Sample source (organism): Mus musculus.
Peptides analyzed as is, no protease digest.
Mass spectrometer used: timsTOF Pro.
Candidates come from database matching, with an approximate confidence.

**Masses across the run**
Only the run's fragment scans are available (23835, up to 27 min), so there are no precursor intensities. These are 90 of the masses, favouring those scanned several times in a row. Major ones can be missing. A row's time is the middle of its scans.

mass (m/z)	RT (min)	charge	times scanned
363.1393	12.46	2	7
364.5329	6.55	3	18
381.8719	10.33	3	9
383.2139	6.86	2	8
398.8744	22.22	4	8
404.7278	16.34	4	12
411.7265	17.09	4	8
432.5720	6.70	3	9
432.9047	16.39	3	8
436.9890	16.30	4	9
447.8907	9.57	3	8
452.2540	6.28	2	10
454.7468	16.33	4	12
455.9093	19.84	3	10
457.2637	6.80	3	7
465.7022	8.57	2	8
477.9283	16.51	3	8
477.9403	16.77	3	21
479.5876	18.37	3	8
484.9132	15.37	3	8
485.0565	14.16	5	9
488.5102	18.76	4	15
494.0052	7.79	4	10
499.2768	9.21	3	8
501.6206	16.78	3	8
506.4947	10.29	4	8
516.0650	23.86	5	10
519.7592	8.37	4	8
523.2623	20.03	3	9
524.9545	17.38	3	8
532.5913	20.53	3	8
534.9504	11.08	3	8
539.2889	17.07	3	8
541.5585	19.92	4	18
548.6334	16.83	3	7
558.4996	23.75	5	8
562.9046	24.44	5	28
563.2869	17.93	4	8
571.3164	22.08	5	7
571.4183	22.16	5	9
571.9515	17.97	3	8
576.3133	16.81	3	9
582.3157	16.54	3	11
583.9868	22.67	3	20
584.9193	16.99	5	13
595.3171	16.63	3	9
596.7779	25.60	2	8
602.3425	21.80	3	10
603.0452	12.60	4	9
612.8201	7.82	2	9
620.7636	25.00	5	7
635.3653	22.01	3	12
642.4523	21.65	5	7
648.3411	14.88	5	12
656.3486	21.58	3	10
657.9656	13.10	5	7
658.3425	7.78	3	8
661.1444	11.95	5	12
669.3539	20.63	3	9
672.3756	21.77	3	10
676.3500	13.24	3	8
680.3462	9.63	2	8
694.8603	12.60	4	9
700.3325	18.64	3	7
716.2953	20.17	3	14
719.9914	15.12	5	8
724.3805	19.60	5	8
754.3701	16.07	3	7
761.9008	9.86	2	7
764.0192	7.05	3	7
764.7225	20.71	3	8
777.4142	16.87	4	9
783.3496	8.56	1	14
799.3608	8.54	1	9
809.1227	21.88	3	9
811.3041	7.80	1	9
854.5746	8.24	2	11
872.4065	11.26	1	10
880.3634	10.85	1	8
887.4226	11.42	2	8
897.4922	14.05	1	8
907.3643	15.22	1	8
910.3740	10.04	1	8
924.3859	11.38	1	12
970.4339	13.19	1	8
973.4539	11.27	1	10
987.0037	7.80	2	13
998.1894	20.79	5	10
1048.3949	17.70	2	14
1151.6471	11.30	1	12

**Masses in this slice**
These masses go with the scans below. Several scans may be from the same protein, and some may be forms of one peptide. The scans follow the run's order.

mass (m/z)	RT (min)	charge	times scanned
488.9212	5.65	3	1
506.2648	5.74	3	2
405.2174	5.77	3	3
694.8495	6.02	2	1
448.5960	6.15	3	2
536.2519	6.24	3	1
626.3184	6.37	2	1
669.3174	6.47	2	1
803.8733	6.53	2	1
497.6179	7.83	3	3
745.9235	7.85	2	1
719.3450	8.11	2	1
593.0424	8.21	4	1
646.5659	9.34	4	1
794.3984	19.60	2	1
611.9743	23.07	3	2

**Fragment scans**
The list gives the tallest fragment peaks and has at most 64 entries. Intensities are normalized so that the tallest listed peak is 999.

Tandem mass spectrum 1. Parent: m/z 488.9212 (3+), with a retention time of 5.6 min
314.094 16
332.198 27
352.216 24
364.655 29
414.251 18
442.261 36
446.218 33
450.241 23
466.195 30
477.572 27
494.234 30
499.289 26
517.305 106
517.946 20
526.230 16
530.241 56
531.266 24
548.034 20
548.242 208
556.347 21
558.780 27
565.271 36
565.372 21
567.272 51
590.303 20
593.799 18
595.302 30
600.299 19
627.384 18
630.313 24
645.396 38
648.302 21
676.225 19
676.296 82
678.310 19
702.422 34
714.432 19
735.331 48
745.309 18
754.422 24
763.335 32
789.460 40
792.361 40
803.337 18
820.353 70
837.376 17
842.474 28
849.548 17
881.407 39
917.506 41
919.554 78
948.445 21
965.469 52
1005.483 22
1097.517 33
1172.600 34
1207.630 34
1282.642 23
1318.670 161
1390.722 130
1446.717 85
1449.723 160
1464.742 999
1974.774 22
What each peak is:
ion	m/z
y4	332.20
y6 +GK	517.31
y7 +K	645.40
y8 +G	702.42
y9 +S	789.46
y10 +Q	917.51
y12(2+) +FD	590.30
b4	548.24
b5 +Q	676.30
b6 +S	763.34
b7 +G	820.35
b8 +K	948.45
b9 +G	1005.48
b12 +KGK	1318.67
b4-H2O	530.24
b6-H2O	745.31
b7-NH3	803.34
b9-H2O(2+)	494.23
b10-NH3(2+)	558.78
a5	648.30
a6	735.33
a7	792.36
p	1464.74
Ranked matches:
1. ERFDQSGKGKGKAG [0.99]

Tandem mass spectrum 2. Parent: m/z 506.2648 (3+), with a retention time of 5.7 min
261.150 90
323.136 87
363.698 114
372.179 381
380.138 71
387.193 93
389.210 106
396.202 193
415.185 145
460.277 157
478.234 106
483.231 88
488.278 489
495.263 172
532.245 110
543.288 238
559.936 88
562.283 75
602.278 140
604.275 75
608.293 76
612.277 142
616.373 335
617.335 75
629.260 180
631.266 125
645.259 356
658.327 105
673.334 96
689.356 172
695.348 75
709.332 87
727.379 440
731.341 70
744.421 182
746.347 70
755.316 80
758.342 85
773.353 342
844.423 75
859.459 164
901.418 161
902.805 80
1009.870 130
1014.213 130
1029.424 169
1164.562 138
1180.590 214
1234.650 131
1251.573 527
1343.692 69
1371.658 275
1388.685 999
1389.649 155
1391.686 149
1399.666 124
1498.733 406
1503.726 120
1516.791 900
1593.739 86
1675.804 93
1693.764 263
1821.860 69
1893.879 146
What each peak is:
ion	m/z
y4	389.21
y5 +V	488.28
y6 +K	616.37
y8 +DQ	859.46
y10(2+) +TY	562.28
y11 +G	1180.59
y13 +HA	1388.69
b5	495.26
b6 +Y	658.33
b7 +D	773.35
b8 +Q	901.42
y13-NH3	1371.66
b5-NH3	478.23
Ranked matches:
1. KHAGTYDQKVQGGK [0.99]

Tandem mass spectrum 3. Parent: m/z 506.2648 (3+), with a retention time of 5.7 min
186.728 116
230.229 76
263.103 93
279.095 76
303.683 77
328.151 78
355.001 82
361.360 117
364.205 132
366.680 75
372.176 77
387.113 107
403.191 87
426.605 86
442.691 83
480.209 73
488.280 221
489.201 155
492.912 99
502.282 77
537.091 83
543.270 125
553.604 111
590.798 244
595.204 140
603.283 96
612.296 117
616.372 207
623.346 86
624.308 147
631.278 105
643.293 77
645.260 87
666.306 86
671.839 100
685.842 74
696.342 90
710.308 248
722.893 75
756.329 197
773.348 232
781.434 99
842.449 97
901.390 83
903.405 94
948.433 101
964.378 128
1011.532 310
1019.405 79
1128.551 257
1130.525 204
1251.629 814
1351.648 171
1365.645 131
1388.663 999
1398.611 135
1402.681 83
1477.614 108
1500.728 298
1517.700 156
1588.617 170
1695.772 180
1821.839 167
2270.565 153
Same precursor as scan 2 and at about the same time. Shared peaks include scan 2's b7, y5, y6 and y13.
What each peak is:
ion	m/z
y5	488.28
y6 +K	616.37
y11(2+)	590.80
y12 +A	1251.63
y13 +H	1388.66
b7	773.35
b13(2+)	685.84
y7-NH3(2+)	364.21
b7-NH3	756.33
b8-NH3(2+)	442.69
Ranked matches:
1. KHAGTYDQKVQGGK [0.90]

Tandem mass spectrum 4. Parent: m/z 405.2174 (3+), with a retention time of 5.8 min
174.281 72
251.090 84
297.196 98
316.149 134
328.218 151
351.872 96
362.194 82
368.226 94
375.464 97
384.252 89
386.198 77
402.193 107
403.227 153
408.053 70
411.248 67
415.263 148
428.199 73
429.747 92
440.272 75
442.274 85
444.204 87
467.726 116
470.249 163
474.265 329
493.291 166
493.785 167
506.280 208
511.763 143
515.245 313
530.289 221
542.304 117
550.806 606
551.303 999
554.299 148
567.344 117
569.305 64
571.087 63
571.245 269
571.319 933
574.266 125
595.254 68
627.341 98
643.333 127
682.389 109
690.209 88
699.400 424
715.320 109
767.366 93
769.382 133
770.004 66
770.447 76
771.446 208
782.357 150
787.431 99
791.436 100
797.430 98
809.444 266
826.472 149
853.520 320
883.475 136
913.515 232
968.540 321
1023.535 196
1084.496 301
What each peak is:
ion	m/z
y4	403.23
y5 +A	474.27
y6 +P	571.32
y8 +AK	770.45
y10(2+) +SK	493.29
y11(2+) +D	550.81
b4	444.20
b5 +A	515.25
b6 +K	643.33
y4-NH3	386.20
y6-NH3	554.30
y7-NH3	682.39
y10-NH3	968.54
AKPA internal	368.23
SKAK internal	415.26
Ranked matches:
1. (ac)-ADSKAKPAKAAN [0.90]

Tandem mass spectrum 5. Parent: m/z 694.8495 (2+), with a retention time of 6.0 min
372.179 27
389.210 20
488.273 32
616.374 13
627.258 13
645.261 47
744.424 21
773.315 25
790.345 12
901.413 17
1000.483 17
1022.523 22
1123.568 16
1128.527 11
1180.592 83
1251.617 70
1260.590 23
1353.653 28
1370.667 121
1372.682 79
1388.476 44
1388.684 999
Compared with scan 2, this peptide measures about 128.09 Da lighter. The peaks in common include scan 2's y4, y5, y6 and y11. Shifted by that mass: scan 2's b7 to 645.26 (b6 here), b8 to 773.32 (b7 here).
What each peak is:
ion	m/z
y4	389.21
y5 +V	488.27
y6 +K	616.37
y7 +Q	744.42
y9 +YD	1022.52
y10 +T	1123.57
y11 +G	1180.59
y12 +A	1251.62
b6	645.26
b7 +Q	773.32
b8 +K	901.41
b9 +V	1000.48
b10 +Q	1128.53
y4-NH3	372.18
b6-H2O	627.26
p	1388.68
Ranked matches:
1. HAGTYDQKVQGGK [0.99]

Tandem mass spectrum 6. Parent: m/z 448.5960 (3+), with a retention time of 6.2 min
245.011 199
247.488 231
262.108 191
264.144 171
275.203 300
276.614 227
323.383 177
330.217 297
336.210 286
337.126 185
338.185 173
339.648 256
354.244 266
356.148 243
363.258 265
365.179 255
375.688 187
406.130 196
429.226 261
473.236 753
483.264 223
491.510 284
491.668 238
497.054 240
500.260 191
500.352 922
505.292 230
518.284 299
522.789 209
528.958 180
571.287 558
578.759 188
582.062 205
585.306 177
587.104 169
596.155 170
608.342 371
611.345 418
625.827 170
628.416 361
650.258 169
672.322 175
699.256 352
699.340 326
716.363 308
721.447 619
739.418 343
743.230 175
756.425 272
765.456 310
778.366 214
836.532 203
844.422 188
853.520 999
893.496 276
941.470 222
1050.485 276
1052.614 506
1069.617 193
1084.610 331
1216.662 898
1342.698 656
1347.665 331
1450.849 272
What each peak is:
ion	m/z
y2 +KK	275.20
y4 +PK	500.35
y5 +Q	628.42
y7 +PQ	853.52
y10(2+) +FNT	608.34
b6	716.36
b7 +Q	844.42
b8 +P	941.47
b5-NH3	571.29
b6-NH3	699.34
PKK internal	354.24
Ranked matches:
1. KFNTPQQPKKK [0.90]

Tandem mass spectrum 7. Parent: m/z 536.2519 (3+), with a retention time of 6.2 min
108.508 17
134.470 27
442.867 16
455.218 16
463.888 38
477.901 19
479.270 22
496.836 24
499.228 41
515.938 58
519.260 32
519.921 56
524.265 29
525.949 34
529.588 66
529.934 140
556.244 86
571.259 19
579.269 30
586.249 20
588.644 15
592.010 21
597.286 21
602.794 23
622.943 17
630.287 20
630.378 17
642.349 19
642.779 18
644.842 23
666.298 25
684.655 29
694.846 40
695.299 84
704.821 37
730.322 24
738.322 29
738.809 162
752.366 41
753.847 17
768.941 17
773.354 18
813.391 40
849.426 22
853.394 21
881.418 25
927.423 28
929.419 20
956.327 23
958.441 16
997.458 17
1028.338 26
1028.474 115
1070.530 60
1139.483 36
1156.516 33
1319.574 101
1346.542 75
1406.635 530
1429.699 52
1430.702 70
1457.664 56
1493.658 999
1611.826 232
What each peak is:
ion	m/z
y4	556.24
y6 +KE	813.39
y7 +N	927.42
y8 +T	1028.47
y9 +Q	1156.52
y10 +Y	1319.57
y11 +S	1406.64
y12 +S	1493.66
b5	579.27
y7-H2O(2+)	455.22
y9-NH3	1139.48
y11-NH3(2+)	695.30
y12-H2O(2+)	738.32
y12-NH3(2+)	738.81
Ranked matches:
1. LSSYQTNKERHDE [0.99]

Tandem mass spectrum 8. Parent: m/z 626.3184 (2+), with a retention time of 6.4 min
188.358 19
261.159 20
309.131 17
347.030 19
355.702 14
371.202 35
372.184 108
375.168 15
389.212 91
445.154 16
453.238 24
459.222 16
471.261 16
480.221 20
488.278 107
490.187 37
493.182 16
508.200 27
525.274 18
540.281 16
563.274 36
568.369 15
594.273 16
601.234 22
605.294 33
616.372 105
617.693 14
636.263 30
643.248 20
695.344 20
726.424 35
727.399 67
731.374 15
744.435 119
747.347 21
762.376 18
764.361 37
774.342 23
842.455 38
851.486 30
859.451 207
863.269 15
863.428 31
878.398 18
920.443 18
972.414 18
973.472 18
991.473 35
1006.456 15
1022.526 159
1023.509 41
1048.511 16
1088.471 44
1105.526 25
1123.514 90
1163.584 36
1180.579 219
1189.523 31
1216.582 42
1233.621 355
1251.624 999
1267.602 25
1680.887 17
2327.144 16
Relative to scan 5, the neutral mass is about 137.06 Da lighter. The peaks in common include that scan's y4, y5, y6, y7, y9 and y11. Moved by the same mass: scan 5's b6 to 508.20 (b5 here), b7 to 636.26 (b6 here), b8 to 764.36 (b7 here), b9 to 863.43 (b8 here), b10 to 991.47 (b9 here).
What each peak is:
ion	m/z
y3 +GGK	261.16
y4 +Q	389.21
y5 +V	488.28
y6 +K	616.37
y7 +Q	744.44
y8 +D	859.45
y9 +Y	1022.53
y11 +GT	1180.58
b5	508.20
b6 +Q	636.26
b7 +K	764.36
b8 +V	863.43
b9 +Q	991.47
b10 +G	1048.51
b11 +G	1105.53
y4-H2O	371.20
y4-NH3	372.18
y5-NH3	471.26
y7-NH3	727.40
y11-NH3	1163.58
b4-H2O	375.17
b5-H2O	490.19
b9-H2O	973.47
p	1251.62
Ranked matches:
1. AGTYDQKVQGGK [0.99]

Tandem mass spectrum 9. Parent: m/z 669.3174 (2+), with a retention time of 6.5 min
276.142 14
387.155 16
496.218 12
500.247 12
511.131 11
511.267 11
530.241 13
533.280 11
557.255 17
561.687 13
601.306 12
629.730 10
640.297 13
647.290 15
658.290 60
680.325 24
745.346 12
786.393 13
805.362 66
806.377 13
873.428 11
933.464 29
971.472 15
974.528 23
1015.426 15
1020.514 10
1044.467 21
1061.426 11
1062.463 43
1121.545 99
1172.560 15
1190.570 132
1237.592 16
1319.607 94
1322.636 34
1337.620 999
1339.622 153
What each peak is:
ion	m/z
y4	500.25
y8	933.46
y9 +S	1020.51
y10 +T	1121.55
b6	680.33
b11	1190.57
y6-H2O	640.30
b4-H2O	387.16
b10-H2O	1044.47
b11-H2O	1172.56
p	1337.62
Ranked matches:
1. TDTSKFTGSHKE [0.99]

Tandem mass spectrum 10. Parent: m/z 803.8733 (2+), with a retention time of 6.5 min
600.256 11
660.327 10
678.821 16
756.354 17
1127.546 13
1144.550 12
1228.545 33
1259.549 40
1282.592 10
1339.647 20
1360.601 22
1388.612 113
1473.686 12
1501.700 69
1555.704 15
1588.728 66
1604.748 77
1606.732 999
What each peak is:
ion	m/z
y5	600.26
y6 +R	756.35
y9 +NKE	1127.55
y11(2+) +QT	678.82
b9	1144.55
b11 +DE	1388.61
b12 +L	1501.70
y11-NH3	1339.65
p	1606.73
Ranked matches:
1. SYQTNKERHDELS [0.99]

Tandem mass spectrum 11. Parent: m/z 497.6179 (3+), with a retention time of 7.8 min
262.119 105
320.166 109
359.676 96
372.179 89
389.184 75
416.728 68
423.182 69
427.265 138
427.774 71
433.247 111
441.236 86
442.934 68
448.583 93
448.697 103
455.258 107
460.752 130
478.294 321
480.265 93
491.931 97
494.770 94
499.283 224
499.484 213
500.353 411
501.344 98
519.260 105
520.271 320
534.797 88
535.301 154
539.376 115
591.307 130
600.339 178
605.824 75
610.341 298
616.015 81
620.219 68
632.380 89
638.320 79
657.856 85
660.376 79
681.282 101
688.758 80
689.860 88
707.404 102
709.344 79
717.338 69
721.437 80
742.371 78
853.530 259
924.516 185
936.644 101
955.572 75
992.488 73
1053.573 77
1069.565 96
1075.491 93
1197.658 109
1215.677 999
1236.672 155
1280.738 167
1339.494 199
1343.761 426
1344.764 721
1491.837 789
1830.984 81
What each peak is:
ion	m/z
y4	500.35
y7 +PQQ	853.53
y7(2+)	427.27
y10 +FNT	1215.68
y11 +K	1343.76
b5	638.32
b11	1344.76
y10-H2O	1197.66
b6-NH3(2+)	359.68
Ranked matches:
1. FKFNTPQQPKKK [0.90]

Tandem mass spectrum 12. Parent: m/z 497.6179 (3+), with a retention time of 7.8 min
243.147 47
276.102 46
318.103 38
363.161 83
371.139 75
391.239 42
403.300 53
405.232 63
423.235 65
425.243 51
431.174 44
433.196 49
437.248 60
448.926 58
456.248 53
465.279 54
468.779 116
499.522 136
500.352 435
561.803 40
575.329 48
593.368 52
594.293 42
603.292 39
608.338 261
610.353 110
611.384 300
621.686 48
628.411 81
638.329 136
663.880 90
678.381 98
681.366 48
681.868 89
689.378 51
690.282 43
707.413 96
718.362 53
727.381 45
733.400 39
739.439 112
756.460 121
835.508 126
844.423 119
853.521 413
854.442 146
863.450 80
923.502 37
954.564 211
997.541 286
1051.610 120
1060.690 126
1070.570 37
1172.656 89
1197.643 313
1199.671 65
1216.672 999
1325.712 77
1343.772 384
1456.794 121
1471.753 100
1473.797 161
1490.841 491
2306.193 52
The same precursor as scan 11 and at about the same time. The peaks in common include that scan's b5, y4, y7 and y11.
What each peak is:
ion	m/z
y3 +KKK	403.30
y4 +P	500.35
y5 +Q	628.41
y6 +Q	756.46
y7 +P	853.52
y8 +T	954.56
y10(2+) +FN	608.34
y11 +K	1343.77
b3 +FKF	423.24
b5 +NT	638.33
b7 +PQ	863.45
y5-NH3	611.38
y6-NH3	739.44
y8-H2O(2+)	468.78
y11-NH3(2+)	663.88
b3-H2O	405.23
b6-NH3	718.36
p	1490.84
FNT internal	363.16
PQQPKK internal	707.41
Ranked matches:
1. FKFNTPQQPKKK [0.99]

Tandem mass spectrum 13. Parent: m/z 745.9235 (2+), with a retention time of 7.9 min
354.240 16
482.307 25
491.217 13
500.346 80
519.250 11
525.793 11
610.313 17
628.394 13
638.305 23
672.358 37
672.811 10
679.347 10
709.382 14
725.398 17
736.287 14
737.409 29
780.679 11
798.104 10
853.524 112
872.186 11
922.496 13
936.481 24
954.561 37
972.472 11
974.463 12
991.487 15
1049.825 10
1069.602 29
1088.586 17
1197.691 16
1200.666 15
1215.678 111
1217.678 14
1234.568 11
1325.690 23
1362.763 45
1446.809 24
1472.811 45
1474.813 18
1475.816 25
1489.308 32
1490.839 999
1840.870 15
The same neutral mass as scan 11, in a different charge state and at about the same time. Shared peaks include scan 11's y4, y7 and y10.
What each peak is:
ion	m/z
y4	500.35
y5 +Q	628.39
y7 +PQ	853.52
y8 +T	954.56
y10 +FN	1215.68
b8	991.49
y9-H2O(2+)	525.79
y10-H2O	1197.69
b8-NH3	974.46
p-NH3(2+)	737.41
Ranked matches:
1. FKFNTPQQPKKK [0.90]

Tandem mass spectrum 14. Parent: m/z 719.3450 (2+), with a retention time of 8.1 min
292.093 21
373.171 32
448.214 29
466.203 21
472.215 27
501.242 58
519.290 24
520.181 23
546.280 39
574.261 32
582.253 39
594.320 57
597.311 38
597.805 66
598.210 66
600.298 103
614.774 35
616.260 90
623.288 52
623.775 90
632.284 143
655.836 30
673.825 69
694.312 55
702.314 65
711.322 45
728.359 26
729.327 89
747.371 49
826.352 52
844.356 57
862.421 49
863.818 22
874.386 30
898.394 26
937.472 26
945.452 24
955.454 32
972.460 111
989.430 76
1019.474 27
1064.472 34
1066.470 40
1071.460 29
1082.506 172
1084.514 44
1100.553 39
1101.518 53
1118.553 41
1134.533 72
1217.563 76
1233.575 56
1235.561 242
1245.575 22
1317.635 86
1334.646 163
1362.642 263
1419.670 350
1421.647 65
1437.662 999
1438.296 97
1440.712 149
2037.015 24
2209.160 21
What each peak is:
ion	m/z
y5	594.32
y8 +DID	937.47
y10(2+) +KQ	597.31
b3 +EDK	373.17
b5 +QD	616.26
b6 +I	729.33
b7 +D	844.36
b8 +K	972.46
b10(2+) +QY	632.28
b11 +V	1362.64
y4-H2O	448.21
b6-H2O	711.32
b7-H2O	826.35
b8-NH3	955.45
b9-H2O	1082.51
b10-H2O	1245.58
b10-H2O(2+)	623.29
b10-NH3(2+)	623.78
a11	1334.65
KQYV internal	519.29
Ranked matches:
1. EDKQDIDKQYVG [0.99]

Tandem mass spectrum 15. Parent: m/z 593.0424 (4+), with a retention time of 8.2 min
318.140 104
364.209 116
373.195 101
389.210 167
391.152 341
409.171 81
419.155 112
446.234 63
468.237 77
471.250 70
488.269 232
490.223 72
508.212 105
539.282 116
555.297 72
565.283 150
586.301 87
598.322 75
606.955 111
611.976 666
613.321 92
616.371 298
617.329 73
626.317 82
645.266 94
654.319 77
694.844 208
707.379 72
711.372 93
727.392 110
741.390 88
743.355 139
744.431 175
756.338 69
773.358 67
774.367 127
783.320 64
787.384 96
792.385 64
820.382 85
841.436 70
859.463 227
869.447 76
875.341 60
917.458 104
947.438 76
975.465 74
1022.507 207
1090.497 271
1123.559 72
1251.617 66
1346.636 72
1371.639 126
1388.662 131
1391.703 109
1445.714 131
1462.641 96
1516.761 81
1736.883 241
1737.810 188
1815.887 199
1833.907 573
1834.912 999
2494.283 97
Relative to scan 2, this peptide measures about 852.37 Da heavier. The peaks in common include scan 2's y4, y5, y6, y8 and y13.
What each peak is:
ion	m/z
y4	389.21
y5 +V	488.27
y6 +K	616.37
y7 +Q	744.43
y8 +D	859.46
y9 +Y	1022.51
y10 +T	1123.56
y12 +AG	1251.62
y12(2+)	626.32
y13 +H	1388.66
y13(2+)	694.84
y14 +K	1516.76
y16 +GY	1736.88
y17 +P	1833.91
y17(2+)	917.46
y17(3+)	611.98
y5-NH3	471.25
y7-NH3	727.39
y7-NH3(2+)	364.21
y8-H2O	841.44
y13-NH3	1371.64
y17-H2O	1815.89
b4-H2O	419.16
PGY internal	318.14
PGYK internal	446.23
y17 13C	1834.91
Ranked matches:
1. ESGYVPGYKHAGTYDQKVQGGK [0.99]

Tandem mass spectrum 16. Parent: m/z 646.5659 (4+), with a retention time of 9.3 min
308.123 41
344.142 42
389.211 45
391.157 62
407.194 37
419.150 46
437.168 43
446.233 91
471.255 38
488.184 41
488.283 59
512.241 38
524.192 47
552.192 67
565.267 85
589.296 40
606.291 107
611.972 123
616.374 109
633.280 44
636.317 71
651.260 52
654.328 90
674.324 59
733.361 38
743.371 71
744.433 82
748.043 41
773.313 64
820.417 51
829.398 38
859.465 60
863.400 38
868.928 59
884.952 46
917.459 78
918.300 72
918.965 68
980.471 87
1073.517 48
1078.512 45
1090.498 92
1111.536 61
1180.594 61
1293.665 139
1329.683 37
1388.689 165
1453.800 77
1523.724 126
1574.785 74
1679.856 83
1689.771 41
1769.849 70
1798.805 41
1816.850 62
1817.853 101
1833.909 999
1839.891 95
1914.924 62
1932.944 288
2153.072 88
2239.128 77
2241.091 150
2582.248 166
Compared with scan 15, this peptide measures about 214.09 Da heavier. Shared peaks include that scan's y4, y6, y7, y8, y13, y17, y17(2+) and y17(3+).
What each peak is:
ion	m/z
y4	389.21
y5 +V	488.28
y6 +K	616.37
y7 +Q	744.43
y8 +D	859.47
y11 +GTY	1180.59
y13 +HA	1388.69
y15 +YK	1679.86
y16(2+) +G	868.93
y17 +P	1833.91
y17(2+)	917.46
y17(3+)	611.97
y20 +GYV	2153.07
b3 +VDE	344.14
b6 +SGY	651.26
y5-NH3	471.26
y21-H2O(2+)	1111.54
SGY internal	308.12
SGYV internal	407.19
ESGY internal	437.17
Ranked matches:
1. VDESGYVPGYKHAGTYDQKVQGGK [0.99]

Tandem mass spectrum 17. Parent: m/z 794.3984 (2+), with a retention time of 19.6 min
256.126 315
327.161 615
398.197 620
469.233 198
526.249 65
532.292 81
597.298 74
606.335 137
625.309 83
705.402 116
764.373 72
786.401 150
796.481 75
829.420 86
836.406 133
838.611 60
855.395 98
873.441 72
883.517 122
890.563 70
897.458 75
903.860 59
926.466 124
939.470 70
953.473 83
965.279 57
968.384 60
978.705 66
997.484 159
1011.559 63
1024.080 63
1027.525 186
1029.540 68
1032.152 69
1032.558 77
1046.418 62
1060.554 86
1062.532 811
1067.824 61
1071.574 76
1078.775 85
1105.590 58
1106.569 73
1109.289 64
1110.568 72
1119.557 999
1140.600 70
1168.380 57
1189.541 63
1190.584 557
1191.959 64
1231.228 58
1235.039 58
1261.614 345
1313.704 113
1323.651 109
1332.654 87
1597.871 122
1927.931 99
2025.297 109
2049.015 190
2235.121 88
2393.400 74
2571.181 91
What each peak is:
ion	m/z
y5	606.34
y6 +V	705.40
y9 +PEM	1062.53
y10 +G	1119.56
y11 +A	1190.58
y12 +A	1261.61
y13 +A	1332.65
b3 +(ac)-AAA	256.13
b4 +A	327.16
b5 +A	398.20
b6 +A	469.23
b7 +G	526.25
b14	1323.65
Ranked matches:
1. (ac)-AAAAAAGPEMVRGQVF [0.99]

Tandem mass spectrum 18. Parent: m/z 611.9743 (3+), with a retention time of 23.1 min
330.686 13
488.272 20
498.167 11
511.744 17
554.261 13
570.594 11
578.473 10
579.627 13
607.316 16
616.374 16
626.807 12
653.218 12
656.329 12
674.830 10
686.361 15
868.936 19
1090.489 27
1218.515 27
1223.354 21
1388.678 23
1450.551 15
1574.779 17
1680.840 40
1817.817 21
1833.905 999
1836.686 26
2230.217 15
Relative to scan 2, the neutral mass is about 317.13 Da heavier. The peaks in common include scan 2's y6 and y13. Shifted by that mass: scan 2's b7 to 1090.49 (b10 here).
What each peak is:
ion	m/z
y6	616.37
y13	1388.68
y16(2+) +GYK	868.94
y16(3+)	579.63
b10	1090.49
Ranked matches:
1. PGYKHAGTYDQKVQGGK [0.90]

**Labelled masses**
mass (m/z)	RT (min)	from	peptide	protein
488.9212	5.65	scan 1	ERFDQSGKGKGKAG	Tppp
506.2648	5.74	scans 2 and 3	KHAGTYDQKVQGGK	Tppp
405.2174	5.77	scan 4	(ac)-ADSKAKPAKAAN	Tppp
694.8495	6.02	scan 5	HAGTYDQKVQGGK	Tppp
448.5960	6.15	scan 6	KFNTPQQPKKK	Ola1
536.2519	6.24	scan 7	LSSYQTNKERHDE	Cstb
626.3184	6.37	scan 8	AGTYDQKVQGGK	Tppp
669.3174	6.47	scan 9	TDTSKFTGSHKE	Tppp
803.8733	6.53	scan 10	SYQTNKERHDELS	Cstb
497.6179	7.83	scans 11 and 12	FKFNTPQQPKKK	Ola1
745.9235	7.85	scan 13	FKFNTPQQPKKK	Ola1
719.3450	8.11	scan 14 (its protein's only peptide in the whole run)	EDKQDIDKQYVG	Septin5 (rests on one peptide)
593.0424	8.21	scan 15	ESGYVPGYKHAGTYDQKVQGGK	Tppp
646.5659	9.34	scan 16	VDESGYVPGYKHAGTYDQKVQGGK	Tppp
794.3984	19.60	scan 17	(ac)-AAAAAAGPEMVRGQVF	Mapk1
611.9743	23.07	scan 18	PGYKHAGTYDQKVQGGK	Tppp

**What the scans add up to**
- Scans 1, 2, 3, 4, 5, 8, 9, 15, 16 and 18: 9 peptides of Tubulin polymerization-promoting protein (Tppp, Q7TQD2). These scans cover residues 2-13, 166-190 and 195-218 of its 218 residues.
- Scans 6, 11, 12 and 13: 2 peptides of Obg-like ATPase 1 (Ola1, Q9CZ30). These scans cover residues 385-396 of its 396 residues.
- Scans 7 and 10: 2 peptides of Cystatin-B (Cstb, Q62426). These scans cover residues 82-96 of its 98 residues.